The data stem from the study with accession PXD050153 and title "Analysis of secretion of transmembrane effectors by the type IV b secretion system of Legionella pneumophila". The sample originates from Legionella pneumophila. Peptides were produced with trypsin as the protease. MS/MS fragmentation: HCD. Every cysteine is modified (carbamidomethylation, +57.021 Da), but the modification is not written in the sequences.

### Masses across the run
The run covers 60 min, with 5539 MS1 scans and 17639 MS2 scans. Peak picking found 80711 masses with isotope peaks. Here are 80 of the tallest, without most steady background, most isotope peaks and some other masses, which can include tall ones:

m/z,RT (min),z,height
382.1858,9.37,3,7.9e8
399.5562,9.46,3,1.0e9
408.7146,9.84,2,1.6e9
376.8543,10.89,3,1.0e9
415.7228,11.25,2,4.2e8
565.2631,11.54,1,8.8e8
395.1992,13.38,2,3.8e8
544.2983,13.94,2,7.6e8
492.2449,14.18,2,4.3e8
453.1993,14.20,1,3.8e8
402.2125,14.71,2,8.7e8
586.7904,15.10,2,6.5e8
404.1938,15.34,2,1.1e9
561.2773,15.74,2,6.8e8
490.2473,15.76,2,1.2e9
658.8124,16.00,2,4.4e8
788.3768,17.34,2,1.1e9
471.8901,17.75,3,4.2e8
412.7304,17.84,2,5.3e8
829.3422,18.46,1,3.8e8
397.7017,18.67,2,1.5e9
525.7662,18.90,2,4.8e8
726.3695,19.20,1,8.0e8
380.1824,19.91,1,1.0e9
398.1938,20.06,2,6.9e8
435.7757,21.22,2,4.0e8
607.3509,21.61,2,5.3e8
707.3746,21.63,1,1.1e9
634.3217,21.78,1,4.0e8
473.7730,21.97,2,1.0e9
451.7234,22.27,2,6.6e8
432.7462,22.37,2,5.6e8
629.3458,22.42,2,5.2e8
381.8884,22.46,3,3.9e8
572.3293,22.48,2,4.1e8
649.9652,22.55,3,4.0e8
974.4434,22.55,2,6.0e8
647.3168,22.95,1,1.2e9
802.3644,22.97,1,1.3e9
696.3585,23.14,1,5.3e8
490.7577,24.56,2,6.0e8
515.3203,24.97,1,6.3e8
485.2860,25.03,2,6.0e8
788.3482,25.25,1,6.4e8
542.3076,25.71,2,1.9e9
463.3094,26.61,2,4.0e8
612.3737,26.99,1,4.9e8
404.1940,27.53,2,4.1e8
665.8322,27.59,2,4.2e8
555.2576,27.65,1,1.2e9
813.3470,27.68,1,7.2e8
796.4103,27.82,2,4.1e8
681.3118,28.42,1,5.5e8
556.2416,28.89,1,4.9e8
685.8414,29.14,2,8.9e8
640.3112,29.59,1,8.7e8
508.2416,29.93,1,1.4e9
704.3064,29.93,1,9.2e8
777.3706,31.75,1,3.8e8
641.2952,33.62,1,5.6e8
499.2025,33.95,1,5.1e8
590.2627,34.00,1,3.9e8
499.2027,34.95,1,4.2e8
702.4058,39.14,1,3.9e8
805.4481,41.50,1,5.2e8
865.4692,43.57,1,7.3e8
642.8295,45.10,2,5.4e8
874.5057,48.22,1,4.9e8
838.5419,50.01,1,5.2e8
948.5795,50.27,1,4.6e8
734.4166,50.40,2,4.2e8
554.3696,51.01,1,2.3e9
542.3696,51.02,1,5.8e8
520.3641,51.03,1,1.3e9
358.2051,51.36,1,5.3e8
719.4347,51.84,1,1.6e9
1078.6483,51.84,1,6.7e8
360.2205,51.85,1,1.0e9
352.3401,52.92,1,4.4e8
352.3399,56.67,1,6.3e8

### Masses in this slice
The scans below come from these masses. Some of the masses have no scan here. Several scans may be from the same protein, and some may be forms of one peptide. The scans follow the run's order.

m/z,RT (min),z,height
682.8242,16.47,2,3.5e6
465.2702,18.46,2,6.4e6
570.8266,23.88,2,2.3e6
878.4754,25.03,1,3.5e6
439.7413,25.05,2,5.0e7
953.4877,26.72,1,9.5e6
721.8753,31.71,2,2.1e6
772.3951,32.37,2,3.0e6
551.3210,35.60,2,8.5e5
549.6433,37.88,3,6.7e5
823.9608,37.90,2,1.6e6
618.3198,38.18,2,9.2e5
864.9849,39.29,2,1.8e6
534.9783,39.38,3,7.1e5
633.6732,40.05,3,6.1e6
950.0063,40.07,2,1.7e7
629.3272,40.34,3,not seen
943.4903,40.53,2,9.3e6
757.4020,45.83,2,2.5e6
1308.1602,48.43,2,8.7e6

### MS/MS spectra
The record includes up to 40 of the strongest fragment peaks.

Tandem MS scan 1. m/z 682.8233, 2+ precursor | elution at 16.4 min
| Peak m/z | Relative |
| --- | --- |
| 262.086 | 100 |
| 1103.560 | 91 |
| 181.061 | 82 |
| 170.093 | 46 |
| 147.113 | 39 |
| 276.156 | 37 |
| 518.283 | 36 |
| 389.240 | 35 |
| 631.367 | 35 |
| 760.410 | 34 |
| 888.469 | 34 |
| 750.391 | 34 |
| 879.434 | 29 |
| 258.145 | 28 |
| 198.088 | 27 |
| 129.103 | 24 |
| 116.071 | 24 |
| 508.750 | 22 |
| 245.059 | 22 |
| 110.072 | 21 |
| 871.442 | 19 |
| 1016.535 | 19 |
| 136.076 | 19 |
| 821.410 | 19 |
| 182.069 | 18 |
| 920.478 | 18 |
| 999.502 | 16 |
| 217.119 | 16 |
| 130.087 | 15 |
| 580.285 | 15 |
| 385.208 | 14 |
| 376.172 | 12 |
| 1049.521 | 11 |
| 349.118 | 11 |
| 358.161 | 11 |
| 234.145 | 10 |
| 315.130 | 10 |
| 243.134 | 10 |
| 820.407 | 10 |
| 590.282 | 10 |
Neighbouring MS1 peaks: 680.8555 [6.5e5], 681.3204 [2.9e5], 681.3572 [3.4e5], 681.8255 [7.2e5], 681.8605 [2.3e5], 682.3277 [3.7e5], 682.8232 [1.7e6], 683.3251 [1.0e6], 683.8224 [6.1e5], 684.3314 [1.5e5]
Peak labels: 147.113: y(1) +K, 276.156: y(2) +E, 389.240: y(3) +I, 518.283: y(4) +E, 631.367: y(5) +L, 760.410: y(6) +E, 888.469: y(7) +Q, 1016.535: y(8) +Q, 1103.560: y(9) +S, 262.086: b(2) +NM(ox), 349.118: b(3) +S, 129.103: y(1)-H2O, 130.087: y(1)-NH3, 258.145: y(2)-H2O, 871.442: y(7)-NH3, 999.502: y(8)-NH3, 198.088: b(2)-CH4SO, 245.059: b(2)-NH3, 243.134: internal-EL
First choice: NM(ox)SQQELEIEK (secure)
From: Beta lactamase induction signal transducer AmpG (ampG, Q5ZXD9)

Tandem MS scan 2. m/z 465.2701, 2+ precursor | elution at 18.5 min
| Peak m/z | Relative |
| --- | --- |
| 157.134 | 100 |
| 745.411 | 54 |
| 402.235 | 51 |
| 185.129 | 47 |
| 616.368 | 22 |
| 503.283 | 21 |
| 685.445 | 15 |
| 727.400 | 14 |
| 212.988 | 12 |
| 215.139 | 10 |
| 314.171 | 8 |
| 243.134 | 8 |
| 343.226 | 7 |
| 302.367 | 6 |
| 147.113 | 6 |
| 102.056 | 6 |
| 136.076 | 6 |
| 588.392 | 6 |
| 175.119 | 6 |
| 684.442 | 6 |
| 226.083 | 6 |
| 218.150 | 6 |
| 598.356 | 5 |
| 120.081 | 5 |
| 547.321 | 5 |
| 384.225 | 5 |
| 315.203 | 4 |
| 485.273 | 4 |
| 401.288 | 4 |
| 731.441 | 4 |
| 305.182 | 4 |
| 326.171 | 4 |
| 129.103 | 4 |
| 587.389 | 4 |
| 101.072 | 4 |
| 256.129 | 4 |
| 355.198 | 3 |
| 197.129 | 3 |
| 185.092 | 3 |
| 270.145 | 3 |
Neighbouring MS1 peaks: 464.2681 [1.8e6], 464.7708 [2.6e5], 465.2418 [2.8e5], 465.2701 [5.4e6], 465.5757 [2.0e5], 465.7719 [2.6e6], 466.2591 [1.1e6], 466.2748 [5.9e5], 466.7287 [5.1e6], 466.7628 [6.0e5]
Peak labels: 147.113: y(1) +K, 218.150: y(2) +A, 305.182: y(3) +S, 402.235: y(4) +P, 503.283: y(5) +T, 616.368: y(6) +L, 745.411: y(7) +E, 185.129: b(2) +AL, 314.171: b(3) +E, 129.103: y(1)-H2O, 384.225: y(4)-H2O, 485.273: y(5)-H2O, 598.356: y(6)-H2O, 727.400: y(7)-H2O, 157.134: a(2), 185.092: internal-PS, 197.129: internal-LT-H2O, 215.139: internal-LT, 243.134: internal-LE, 256.129: internal-PSA, 102.056: imm. E
First choice: ALELTPSAK (secure)
From: Sugar ABC transporter substrate-binding protein (C3928_01605, A0A2S6F7R0)

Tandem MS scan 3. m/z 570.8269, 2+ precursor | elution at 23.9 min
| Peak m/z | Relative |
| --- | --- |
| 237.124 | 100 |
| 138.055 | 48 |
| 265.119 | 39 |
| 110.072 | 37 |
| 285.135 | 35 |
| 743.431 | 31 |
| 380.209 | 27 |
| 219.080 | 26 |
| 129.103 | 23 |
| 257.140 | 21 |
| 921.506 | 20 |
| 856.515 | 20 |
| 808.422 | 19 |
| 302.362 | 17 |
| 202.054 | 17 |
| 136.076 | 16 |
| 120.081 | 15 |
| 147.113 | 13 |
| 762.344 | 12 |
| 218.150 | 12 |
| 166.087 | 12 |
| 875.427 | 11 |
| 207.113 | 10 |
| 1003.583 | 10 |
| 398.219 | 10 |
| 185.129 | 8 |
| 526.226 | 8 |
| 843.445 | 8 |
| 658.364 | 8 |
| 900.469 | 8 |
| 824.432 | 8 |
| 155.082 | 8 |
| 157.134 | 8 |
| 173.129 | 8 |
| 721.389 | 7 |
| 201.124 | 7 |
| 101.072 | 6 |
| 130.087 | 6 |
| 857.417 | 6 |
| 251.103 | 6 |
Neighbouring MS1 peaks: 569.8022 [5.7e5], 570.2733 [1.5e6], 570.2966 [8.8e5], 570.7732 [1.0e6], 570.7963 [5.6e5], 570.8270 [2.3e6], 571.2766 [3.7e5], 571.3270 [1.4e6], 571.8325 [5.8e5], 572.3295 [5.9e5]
Peak labels: 147.113: y(1) +K, 218.150: y(2) +A, 743.431: y(7), 856.515: y(8) +I, 1003.583: y(9) +F, 285.135: b(2) +HF, 398.219: b(3) +I, 824.432: b(7), 129.103: y(1)-H2O, 130.087: y(1)-NH3, 201.124: y(2)-NH3, 380.209: b(3)-H2O, 257.140: a(2), 110.072: imm. H, 120.081: imm. F
First choice: HFIPLSEVAK (secure)
From: Cobalt/zinc/cadmium efflux RND transporter, permease protein HelA (lpg1008, Q5ZWS7)

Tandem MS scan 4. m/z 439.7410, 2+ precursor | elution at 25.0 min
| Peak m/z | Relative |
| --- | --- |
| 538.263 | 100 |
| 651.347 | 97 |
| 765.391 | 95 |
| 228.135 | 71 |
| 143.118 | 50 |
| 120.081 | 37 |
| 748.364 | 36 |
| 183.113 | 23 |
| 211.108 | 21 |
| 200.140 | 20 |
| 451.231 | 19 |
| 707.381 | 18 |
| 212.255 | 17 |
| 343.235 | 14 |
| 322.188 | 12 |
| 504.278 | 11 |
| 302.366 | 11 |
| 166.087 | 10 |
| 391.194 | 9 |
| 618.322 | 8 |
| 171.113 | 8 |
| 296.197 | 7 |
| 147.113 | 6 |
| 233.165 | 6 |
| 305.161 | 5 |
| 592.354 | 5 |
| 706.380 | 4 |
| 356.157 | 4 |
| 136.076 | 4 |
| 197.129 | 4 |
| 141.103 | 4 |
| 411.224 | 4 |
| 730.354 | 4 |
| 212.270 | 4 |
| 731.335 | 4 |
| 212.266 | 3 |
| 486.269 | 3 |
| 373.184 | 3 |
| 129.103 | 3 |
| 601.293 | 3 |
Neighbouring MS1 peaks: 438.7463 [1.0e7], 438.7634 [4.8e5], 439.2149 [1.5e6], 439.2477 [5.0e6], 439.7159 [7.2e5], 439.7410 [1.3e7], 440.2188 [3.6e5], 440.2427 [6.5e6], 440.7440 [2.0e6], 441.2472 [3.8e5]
Peak labels: 166.087: y(1) +F, 322.188: y(2) +R, 451.231: y(3) +E, 538.263: y(4) +S, 651.347: y(5) +I, 765.391: y(6) +N, 228.135: b(2) +IN, 305.161: y(2)-NH3, 748.364: y(6)-NH3, 211.108: b(2)-NH3, 411.224: b(4)-NH3, 200.140: a(2), 373.184: internal-SER, 486.269: internal-ISER, 120.081: imm. F
First choice: INISERF (secure)
From: Lpg1974 family pore-forming outer membrane protein (O6C86_10850, A0AAP3HGA8)

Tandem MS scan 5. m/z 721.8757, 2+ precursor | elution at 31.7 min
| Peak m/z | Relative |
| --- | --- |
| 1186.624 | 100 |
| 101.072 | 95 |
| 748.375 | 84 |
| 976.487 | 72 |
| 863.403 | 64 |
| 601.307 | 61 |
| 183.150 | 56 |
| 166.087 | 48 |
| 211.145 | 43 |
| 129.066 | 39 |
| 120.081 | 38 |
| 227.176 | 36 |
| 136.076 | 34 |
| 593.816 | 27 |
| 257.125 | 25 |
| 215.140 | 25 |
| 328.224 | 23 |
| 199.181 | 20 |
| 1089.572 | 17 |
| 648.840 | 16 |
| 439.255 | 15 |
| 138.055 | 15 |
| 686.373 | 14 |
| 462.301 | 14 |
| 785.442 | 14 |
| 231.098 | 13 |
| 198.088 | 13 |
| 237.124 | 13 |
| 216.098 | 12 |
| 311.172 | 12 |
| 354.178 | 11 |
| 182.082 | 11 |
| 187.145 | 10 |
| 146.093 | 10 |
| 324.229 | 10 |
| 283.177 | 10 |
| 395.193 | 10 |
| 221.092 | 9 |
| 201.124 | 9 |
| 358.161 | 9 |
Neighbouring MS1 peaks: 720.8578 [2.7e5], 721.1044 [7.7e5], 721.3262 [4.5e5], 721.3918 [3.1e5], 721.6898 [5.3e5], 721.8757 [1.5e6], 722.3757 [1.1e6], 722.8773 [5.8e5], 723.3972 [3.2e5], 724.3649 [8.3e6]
Peak labels: 601.307: y(6), 748.375: y(7) +F, 863.403: y(8) +D, 976.487: y(9) +L, 1089.572: y(10) +I, 1186.624: y(11) +P, 593.816: y(11) 2+, 129.066: b(2) +GA, 257.125: b(3) +Q, 354.178: b(4) +P, 648.840: y(12)-H2O 2+, 101.072: a(2), 183.150: internal-PI-CO, 198.088: internal-NT-H2O, 199.181: internal-IL-CO, 211.145: internal-PI, 216.098: internal-NT, 227.176: internal-IL, 324.229: internal-PIL, 439.255: internal-PILD, 120.081: imm. F
First choice: GAQPILDFPNTGGR (secure)
From: Lpg1974 family pore-forming outer membrane protein (O6C86_10850, A0AAP3HGA8)

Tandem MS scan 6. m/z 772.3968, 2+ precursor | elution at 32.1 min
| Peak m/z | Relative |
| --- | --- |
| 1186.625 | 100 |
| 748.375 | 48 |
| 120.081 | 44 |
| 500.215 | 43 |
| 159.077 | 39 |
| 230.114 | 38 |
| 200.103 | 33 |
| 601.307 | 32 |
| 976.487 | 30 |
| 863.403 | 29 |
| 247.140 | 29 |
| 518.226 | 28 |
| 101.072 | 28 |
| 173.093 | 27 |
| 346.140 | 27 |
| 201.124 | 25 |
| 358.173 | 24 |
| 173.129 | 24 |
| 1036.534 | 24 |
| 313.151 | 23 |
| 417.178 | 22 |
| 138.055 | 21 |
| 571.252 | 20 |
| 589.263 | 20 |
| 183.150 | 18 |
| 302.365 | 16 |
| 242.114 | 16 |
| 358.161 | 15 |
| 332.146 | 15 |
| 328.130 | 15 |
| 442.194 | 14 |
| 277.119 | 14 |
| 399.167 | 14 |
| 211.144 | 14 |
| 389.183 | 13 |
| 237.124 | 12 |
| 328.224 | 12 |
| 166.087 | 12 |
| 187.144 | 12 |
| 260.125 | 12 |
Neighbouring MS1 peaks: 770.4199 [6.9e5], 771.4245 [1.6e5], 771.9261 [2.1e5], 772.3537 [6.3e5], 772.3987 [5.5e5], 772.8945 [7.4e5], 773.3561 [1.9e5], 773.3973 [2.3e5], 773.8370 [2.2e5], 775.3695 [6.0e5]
Compared with scan 5, this peptide measures about 101.04 Da heavier. Shared peaks include that scan's y(6), y(7), y(8), y(9) and y(11). Moved by the same mass: scan 5's b(2) to 230.114 (b(3) here), b(3) to 358.173 (b(4) here).
Peak labels: 601.307: y(6), 748.375: y(7) +F, 863.403: y(8) +D, 976.487: y(9) +L, 1186.625: y(11) +PI, 159.077: b(2) +TG, 230.114: b(3) +A, 358.173: b(4) +Q, 313.151: internal-PNT, 101.072: imm. Q, 120.081: imm. F
First choice: TGAQPILDFPNTGGR (secure)
From: Lpg1974 family pore-forming outer membrane protein (O6C86_10850, A0AAP3HGA8)

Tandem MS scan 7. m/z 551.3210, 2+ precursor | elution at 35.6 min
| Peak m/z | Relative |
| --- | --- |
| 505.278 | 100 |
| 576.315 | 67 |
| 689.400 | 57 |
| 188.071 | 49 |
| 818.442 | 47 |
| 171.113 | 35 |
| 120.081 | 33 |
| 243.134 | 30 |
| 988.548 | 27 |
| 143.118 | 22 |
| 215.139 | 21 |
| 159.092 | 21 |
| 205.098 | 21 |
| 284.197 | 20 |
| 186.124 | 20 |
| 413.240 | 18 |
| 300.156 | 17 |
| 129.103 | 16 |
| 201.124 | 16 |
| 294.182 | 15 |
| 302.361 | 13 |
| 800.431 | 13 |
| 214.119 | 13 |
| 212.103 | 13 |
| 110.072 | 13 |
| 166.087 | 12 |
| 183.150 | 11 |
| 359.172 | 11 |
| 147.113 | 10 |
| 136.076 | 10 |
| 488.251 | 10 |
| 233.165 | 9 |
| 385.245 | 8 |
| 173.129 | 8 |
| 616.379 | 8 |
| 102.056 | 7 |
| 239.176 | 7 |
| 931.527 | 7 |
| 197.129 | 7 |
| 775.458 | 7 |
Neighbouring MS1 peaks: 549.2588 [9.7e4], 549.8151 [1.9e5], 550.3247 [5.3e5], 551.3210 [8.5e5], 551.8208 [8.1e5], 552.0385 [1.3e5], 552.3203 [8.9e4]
Peak labels: 147.113: y(1) +K, 294.182: y(2) +F, 505.278: y(4) +PN, 576.315: y(5) +A, 689.400: y(6) +I, 818.442: y(7) +E, 931.527: y(8) +L, 988.548: y(9) +G, 171.113: b(2) +LG, 284.197: b(3) +L, 413.240: b(4) +E, 129.103: y(1)-H2O, 488.251: y(4)-NH3, 800.431: y(7)-H2O, 143.118: a(2), 385.245: a(4), 212.103: internal-PN, 215.139: internal-LE-CO, 243.134: internal-LE, 300.156: internal-GLE, 359.172: internal-PNF, 102.056: imm. E, 120.081: imm. F
First choice: LGLEIAPNFK (secure)
From: Stringent starvation protein A (sspA, A0AAN5VBX5)

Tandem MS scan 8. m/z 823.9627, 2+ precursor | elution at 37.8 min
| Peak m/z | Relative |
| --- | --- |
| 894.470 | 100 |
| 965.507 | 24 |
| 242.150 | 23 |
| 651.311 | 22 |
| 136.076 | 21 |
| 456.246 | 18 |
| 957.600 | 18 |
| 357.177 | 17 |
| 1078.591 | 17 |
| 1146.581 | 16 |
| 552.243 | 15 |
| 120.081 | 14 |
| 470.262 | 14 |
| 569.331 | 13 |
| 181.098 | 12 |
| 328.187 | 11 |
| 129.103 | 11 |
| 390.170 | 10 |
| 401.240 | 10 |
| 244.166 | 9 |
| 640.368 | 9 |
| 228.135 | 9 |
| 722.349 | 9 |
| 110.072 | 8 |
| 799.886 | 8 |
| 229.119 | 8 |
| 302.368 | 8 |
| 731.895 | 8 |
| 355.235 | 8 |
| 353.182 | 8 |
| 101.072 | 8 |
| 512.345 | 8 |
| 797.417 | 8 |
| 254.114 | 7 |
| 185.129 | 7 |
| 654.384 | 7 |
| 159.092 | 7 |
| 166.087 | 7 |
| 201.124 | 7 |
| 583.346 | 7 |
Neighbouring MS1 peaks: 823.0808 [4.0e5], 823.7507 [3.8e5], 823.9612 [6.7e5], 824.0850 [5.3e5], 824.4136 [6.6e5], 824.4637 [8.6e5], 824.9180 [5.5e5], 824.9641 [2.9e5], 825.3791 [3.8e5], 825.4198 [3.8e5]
Peak labels: 244.166: y(2) +PK, 797.417: y(8), 894.470: y(9) +P, 965.507: y(10) +A, 1078.591: y(11) +L, 328.187: b(3) +VDL, 456.246: b(4) +Q, 569.331: b(5) +I, 129.103: y(1)-H2O, 355.235: internal-LQI, 357.177: internal-DLQ, 470.262: internal-DLQI, 552.243: internal-PPGAND, 101.072: imm. Q
First choice: VDLQILAPPGANDVPK (probable)
From: Sugar ABC transporter substrate-binding protein (C3928_01605, A0A2S6F7R0)

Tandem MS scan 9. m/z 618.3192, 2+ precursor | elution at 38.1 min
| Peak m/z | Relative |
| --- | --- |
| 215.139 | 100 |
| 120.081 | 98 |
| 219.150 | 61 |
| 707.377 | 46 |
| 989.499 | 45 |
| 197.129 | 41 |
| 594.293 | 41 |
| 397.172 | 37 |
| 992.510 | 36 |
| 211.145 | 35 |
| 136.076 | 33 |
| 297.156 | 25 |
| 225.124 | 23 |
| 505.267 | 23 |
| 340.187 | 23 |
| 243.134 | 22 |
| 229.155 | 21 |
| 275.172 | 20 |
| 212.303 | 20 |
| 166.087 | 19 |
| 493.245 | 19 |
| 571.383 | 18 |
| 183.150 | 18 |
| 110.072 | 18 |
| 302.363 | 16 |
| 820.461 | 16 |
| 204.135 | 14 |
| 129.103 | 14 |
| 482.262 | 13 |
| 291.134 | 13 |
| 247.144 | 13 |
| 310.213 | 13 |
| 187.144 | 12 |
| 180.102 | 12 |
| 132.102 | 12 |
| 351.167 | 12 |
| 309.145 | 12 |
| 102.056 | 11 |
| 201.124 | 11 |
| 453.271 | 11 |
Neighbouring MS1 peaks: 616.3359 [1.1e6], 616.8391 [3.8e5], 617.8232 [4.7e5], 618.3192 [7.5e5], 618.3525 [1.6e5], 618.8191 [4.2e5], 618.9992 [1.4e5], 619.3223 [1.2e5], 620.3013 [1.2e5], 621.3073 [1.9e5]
Peak labels: 571.383: y(5), 989.499: y(9), 247.144: b(2) +VF, 129.103: y(1)-H2O, 219.150: a(2), 120.081: imm. F
First choice: VFGDDMPTLLK (outside chance)
From: Cobalt/zinc/cadmium efflux RND transporter, permease protein HelA (lpg1008, Q5ZWS7), if the peptide is right

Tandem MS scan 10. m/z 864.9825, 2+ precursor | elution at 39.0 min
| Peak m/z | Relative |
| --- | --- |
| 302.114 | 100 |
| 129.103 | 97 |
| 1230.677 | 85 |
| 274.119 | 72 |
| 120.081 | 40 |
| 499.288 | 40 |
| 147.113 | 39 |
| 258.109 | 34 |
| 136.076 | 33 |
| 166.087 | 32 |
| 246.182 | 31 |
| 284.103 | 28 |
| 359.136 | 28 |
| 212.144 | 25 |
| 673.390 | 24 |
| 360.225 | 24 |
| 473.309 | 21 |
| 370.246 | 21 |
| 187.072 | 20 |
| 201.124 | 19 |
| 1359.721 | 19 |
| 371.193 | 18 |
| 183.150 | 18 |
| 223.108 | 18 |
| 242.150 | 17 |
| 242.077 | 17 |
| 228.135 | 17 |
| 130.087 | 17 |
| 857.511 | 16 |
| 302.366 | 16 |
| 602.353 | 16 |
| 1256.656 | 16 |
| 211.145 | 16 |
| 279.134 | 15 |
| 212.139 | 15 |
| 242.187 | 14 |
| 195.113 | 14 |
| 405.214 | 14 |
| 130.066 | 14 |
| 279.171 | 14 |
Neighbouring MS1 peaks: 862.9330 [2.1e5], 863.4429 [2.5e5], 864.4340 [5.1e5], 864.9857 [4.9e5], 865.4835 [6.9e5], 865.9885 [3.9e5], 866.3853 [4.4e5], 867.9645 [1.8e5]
Peak labels: nothing assigned
First choice: unidentified

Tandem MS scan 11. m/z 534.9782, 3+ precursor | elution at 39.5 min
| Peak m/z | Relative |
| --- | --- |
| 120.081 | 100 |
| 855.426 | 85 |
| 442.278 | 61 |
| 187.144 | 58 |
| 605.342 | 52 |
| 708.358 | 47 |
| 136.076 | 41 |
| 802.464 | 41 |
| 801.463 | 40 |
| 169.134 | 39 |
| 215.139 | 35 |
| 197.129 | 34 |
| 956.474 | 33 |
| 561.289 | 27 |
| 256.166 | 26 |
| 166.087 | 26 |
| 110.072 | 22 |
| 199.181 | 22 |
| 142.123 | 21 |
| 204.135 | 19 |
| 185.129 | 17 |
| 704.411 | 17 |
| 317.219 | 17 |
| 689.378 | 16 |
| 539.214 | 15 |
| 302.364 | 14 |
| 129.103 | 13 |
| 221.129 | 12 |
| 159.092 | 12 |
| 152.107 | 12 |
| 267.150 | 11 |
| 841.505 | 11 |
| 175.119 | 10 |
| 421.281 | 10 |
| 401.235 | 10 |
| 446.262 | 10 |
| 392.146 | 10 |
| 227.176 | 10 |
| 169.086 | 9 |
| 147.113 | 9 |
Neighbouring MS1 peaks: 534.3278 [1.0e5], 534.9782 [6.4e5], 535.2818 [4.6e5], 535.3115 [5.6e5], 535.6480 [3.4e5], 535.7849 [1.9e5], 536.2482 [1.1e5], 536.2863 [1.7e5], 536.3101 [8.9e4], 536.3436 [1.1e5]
Peak labels: 175.119: y(1) +R, 442.278: y(4) +PVA, 605.342: y(5) +Y, 704.411: y(6) +V, 801.463: y(7) +P, 401.235: y(7) 2+, 689.378: b(6), 802.464: b(7) +L, 421.281: internal-PPLL, 110.072: imm. H, 120.081: imm. F, 136.076: imm. Y
First choice: FPHPPLLPVYPVAR (probable)
From: Stringent starvation protein A (sspA, A0AAN5VBX5)

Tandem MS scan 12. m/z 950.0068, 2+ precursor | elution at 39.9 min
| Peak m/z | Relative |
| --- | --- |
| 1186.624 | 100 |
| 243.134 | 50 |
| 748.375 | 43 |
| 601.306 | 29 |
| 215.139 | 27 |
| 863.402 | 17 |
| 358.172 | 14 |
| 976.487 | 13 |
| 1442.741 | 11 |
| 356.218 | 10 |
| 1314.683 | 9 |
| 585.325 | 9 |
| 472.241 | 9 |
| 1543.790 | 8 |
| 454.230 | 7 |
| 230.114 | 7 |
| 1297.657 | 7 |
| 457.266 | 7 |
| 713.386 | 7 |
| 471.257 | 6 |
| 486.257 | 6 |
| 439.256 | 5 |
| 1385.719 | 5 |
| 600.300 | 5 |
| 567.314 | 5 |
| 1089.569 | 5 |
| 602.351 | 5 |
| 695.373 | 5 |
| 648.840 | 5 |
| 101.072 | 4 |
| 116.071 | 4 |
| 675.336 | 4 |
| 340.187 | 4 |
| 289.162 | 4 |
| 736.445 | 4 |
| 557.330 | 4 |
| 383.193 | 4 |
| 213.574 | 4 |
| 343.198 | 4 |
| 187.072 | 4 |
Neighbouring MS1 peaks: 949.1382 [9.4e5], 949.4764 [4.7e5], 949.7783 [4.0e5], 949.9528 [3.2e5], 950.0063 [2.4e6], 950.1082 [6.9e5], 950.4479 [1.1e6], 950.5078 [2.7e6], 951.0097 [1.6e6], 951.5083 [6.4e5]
Compared with scan 6, the neutral mass is about 355.22 Da heavier. Recurring here: that scan's y(6), y(7), y(8), y(9) and y(11). Moved by the same mass: scan 6's b(3) to 585.325 (b(6) here), b(4) to 713.386 (b(7) here).
Peak labels: 289.162: y(3) +GGR, 601.306: y(6) +PNT, 748.375: y(7) +F, 863.402: y(8) +D, 976.487: y(9) +L, 1089.569: y(10) +I, 1186.624: y(11) +P, 1314.683: y(12) +Q, 1385.719: y(13) +A, 1442.741: y(14) +G, 1543.790: y(15) +T, 243.134: b(2) +VE(me), 356.218: b(3) +I, 457.266: b(4) +T, 585.325: b(6) +GA, 713.386: b(7) +Q, 1297.657: y(12)-NH3, 648.840: y(12)-H2O 2+, 439.256: b(4)-H2O, 567.314: b(6)-H2O, 695.373: b(7)-H2O, 215.139: a(2), 557.330: a(6), 230.114: internal-TGA, 343.198: internal-ITGA, 358.172: internal-TGAQ, 101.072: imm. Q
First choice: VE(me)ITGAQPILDFPNTGGR (probable)
From: Lpg1974 family pore-forming outer membrane protein (O6C86_10850, A0AAP3HGA8)

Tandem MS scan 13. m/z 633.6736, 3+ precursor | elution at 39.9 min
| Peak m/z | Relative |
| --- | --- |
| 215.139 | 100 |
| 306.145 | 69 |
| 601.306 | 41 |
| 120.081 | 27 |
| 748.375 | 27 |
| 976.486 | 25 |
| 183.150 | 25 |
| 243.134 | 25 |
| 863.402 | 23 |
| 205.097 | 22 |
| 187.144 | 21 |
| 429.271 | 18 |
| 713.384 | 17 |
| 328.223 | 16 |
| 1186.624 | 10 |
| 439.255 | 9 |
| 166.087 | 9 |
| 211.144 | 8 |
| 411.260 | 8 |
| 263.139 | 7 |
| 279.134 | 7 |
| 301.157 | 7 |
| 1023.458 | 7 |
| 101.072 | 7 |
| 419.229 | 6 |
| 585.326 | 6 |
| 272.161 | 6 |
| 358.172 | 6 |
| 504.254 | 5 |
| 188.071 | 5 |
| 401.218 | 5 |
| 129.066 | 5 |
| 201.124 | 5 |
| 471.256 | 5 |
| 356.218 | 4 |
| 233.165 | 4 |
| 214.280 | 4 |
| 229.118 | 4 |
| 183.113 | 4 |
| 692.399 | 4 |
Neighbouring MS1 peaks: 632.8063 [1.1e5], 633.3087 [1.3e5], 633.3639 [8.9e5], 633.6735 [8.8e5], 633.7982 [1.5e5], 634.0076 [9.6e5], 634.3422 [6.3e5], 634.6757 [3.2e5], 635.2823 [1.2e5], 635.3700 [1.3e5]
Same neutral mass as scan 12, in a different charge state and at about the same time. The peaks in common include that scan's b(3), b(6), b(7), y(6), y(7), y(8), y(9) and y(11).
Peak labels: 504.254: y(5), 601.306: y(6) +P, 301.157: y(6) 2+, 748.375: y(7) +F, 863.402: y(8) +D, 976.486: y(9) +L, 1186.624: y(11) +PI, 243.134: b(2) +VE(me), 356.218: b(3) +I, 585.326: b(6) +TGA, 713.384: b(7) +Q, 439.255: b(4)-H2O, 215.139: a(2), 328.223: a(3), 129.066: internal-GA, 183.150: internal-PI-CO, 201.124: internal-LD-CO, 211.144: internal-PI, 229.118: internal-LD, 272.161: internal-ITG, 358.172: internal-TGAQ, 101.072: imm. Q, 120.081: imm. F
First choice: VE(me)ITGAQPILDFPNTGGR (probable)
From: Lpg1974 family pore-forming outer membrane protein (O6C86_10850, A0AAP3HGA8)

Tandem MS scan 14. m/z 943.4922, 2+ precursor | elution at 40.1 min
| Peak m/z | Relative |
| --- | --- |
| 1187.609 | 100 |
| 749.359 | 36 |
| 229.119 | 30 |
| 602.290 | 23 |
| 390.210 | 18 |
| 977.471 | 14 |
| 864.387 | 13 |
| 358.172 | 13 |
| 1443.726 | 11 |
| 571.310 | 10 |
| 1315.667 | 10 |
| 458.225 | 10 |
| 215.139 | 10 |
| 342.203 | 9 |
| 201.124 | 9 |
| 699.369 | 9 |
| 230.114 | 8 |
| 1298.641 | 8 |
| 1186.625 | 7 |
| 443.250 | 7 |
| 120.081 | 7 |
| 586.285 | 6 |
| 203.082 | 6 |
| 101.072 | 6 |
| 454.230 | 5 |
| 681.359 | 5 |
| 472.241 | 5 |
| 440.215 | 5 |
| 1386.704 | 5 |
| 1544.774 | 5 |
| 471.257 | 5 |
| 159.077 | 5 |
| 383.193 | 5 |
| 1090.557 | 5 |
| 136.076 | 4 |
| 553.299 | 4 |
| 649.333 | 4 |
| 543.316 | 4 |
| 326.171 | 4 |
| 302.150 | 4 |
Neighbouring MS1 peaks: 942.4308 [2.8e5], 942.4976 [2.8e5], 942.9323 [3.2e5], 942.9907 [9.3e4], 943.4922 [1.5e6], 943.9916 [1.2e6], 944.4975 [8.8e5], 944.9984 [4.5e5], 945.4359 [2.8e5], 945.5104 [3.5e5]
Peak labels: 390.210: y(4), 602.290: y(6) +PN(deam), 749.359: y(7) +F, 864.387: y(8) +D, 977.471: y(9) +L, 1090.557: y(10) +I, 1187.609: y(11) +P, 1315.667: y(12) +Q, 1386.704: y(13) +A, 1443.726: y(14) +G, 1544.774: y(15) +T, 229.119: b(2) +VE, 342.203: b(3) +I, 443.250: b(4) +T, 571.310: b(6) +GA, 699.369: b(7) +Q, 1298.641: y(12)-NH3, 649.333: y(12)-H2O 2+, 553.299: b(6)-H2O, 681.359: b(7)-H2O, 201.124: a(2), 543.316: a(6), 159.077: internal-TG, 215.139: internal-IT, 230.114: internal-TGA, 358.172: internal-TGAQ, 101.072: imm. Q, 120.081: imm. F
First choice: VEITGAQPILDFPN(deam)TGGR (secure)
From: Lpg1974 family pore-forming outer membrane protein (O6C86_10850, A0AAP3HGA8)

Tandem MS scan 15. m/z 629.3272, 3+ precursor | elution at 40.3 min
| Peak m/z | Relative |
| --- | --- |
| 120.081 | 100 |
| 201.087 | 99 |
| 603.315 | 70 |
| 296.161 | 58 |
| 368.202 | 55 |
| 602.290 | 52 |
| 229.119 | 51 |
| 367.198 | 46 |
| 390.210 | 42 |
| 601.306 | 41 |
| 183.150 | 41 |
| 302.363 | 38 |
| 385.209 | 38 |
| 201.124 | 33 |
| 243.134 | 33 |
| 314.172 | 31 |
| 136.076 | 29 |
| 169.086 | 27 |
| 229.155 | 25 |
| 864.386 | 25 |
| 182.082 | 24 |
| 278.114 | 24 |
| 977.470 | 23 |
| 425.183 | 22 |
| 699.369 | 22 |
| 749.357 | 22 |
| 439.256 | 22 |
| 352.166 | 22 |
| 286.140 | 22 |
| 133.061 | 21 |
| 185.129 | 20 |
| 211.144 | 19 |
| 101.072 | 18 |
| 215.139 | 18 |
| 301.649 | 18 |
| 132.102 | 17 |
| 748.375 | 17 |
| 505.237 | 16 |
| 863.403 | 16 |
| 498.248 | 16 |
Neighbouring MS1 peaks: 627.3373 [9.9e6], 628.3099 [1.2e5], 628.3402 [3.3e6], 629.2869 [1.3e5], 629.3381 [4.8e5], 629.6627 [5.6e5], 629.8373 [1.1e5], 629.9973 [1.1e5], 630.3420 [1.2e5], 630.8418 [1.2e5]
Same neutral mass as scan 14, in a different charge state and at about the same time. Shared peaks include scan 14's b(2), b(7), y(4), y(6), y(7), y(8) and y(9).
Peak labels: 390.210: y(4), 505.237: y(5) +N(deam), 602.290: y(6) +P, 301.649: y(6) 2+, 749.357: y(7) +F, 864.386: y(8) +D, 977.470: y(9) +L, 229.119: b(2) +VE, 699.369: b(7), 201.124: a(2), 439.256: internal-PILD, 101.072: imm. Q, 120.081: imm. F
First choice: VEITGAQPILDFPN(deam)TGGR (probable)
From: Lpg1974 family pore-forming outer membrane protein (O6C86_10850, A0AAP3HGA8)

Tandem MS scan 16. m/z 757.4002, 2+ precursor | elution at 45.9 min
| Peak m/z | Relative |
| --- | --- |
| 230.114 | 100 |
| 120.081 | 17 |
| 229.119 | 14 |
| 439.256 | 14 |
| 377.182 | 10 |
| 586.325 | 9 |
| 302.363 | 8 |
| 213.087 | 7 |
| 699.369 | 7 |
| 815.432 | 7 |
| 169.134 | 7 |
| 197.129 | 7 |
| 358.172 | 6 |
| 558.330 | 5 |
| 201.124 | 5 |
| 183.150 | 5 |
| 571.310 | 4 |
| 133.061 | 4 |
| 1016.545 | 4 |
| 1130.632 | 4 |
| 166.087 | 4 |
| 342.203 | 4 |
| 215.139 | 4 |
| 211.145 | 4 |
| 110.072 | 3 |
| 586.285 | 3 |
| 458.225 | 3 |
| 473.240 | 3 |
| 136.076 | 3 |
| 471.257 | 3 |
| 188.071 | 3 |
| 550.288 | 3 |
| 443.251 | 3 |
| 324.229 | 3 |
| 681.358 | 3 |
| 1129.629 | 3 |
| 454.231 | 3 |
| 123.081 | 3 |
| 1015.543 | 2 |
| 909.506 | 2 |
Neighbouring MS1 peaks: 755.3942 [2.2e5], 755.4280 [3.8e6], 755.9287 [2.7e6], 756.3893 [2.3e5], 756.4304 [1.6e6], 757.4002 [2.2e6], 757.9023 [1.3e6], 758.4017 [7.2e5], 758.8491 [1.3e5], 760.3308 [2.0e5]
Relative to scan 15, this peptide measures about 372.17 Da lighter. The peaks in common include scan 15's b(2) and b(7). Moved by the same mass: scan 15's y(5) to 133.061 (y(1) here), y(6) to 230.114 (y(2) here), y(7) to 377.182 (y(3) here).
Peak labels: 133.061: y(1) +N, 230.114: y(2) +P, 377.182: y(3) +F, 815.432: y(7), 229.119: b(2) +VE, 342.203: b(3) +I, 443.251: b(4) +T, 571.310: b(6) +GA, 699.369: b(7) +Q, 909.506: b(9) +PI, 213.087: y(2)-NH3, 681.358: b(7)-H2O, 201.124: a(2), 183.150: internal-PI-CO, 197.129: internal-IT-H2O, 211.145: internal-PI, 215.139: internal-IT, 324.229: internal-PIL, 358.172: internal-TGAQ, 439.256: internal-PILD, 473.240: internal-LDFP, 586.325: internal-PILDF, 120.081: imm. F
First choice: VEITGAQPILDFPN (secure)
From: Lpg1974 family pore-forming outer membrane protein (O6C86_10850, A0AAP3HGA8)

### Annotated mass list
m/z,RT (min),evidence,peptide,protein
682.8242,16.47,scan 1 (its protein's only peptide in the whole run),NM(ox)SQQELEIEK,ampG (rests on one peptide)
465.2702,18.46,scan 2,ALELTPSAK,Sugar ABC transporter substrate-binding protein (A0A2S6F7R0)
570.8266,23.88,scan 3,HFIPLSEVAK,"Cobalt/zinc/cadmium efflux RND transporter, permease protein HelA (Q5ZWS7)"
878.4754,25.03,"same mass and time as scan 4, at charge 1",INISERF,Lpg1974 family pore-forming outer membrane protein (A0AAP3HGA8)
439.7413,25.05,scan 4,INISERF,Lpg1974 family pore-forming outer membrane protein (A0AAP3HGA8)
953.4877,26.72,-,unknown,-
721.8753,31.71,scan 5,GAQPILDFPNTGGR,Lpg1974 family pore-forming outer membrane protein (A0AAP3HGA8)
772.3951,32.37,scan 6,TGAQPILDFPNTGGR,Lpg1974 family pore-forming outer membrane protein (A0AAP3HGA8)
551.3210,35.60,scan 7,LGLEIAPNFK,sspA
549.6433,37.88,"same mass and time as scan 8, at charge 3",VDLQILAPPGANDVPK,Sugar ABC transporter substrate-binding protein (A0A2S6F7R0)
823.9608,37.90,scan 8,VDLQILAPPGANDVPK,Sugar ABC transporter substrate-binding protein (A0A2S6F7R0)
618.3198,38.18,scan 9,VFGDDMPTLLK (only a guess),"Cobalt/zinc/cadmium efflux RND transporter, permease protein HelA (Q5ZWS7), if the peptide is right"
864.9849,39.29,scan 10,unknown,-
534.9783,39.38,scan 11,FPHPPLLPVYPVAR,sspA
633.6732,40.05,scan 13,VE(me)ITGAQPILDFPNTGGR,Lpg1974 family pore-forming outer membrane protein (A0AAP3HGA8)
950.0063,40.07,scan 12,VE(me)ITGAQPILDFPNTGGR,Lpg1974 family pore-forming outer membrane protein (A0AAP3HGA8)
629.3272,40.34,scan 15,VEITGAQPILDFPN(deam)TGGR,Lpg1974 family pore-forming outer membrane protein (A0AAP3HGA8)
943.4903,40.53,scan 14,VEITGAQPILDFPN(deam)TGGR,Lpg1974 family pore-forming outer membrane protein (A0AAP3HGA8)
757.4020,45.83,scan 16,VEITGAQPILDFPN,Lpg1974 family pore-forming outer membrane protein (A0AAP3HGA8)
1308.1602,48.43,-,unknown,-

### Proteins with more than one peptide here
- Scans 2 and 8: 2 peptides of Sugar ABC transporter substrate-binding protein (C3928_01605, A0A2S6F7R0). These scans cover residues 53-68 and 142-150 of its 294 residues.
- Scans 4, 5, 6, 12, 13, 14, 15 and 16: 5 peptides of Lpg1974 family pore-forming outer membrane protein (O6C86_10850, A0AAP3HGA8). These scans cover residues 256-273 and 337-343 of its 356 residues.
- Scans 7 and 11: 2 peptides of Stringent starvation protein A (sspA, A0AAN5VBX5). These scans cover residues 82-95 and 168-177 of its 206 residues.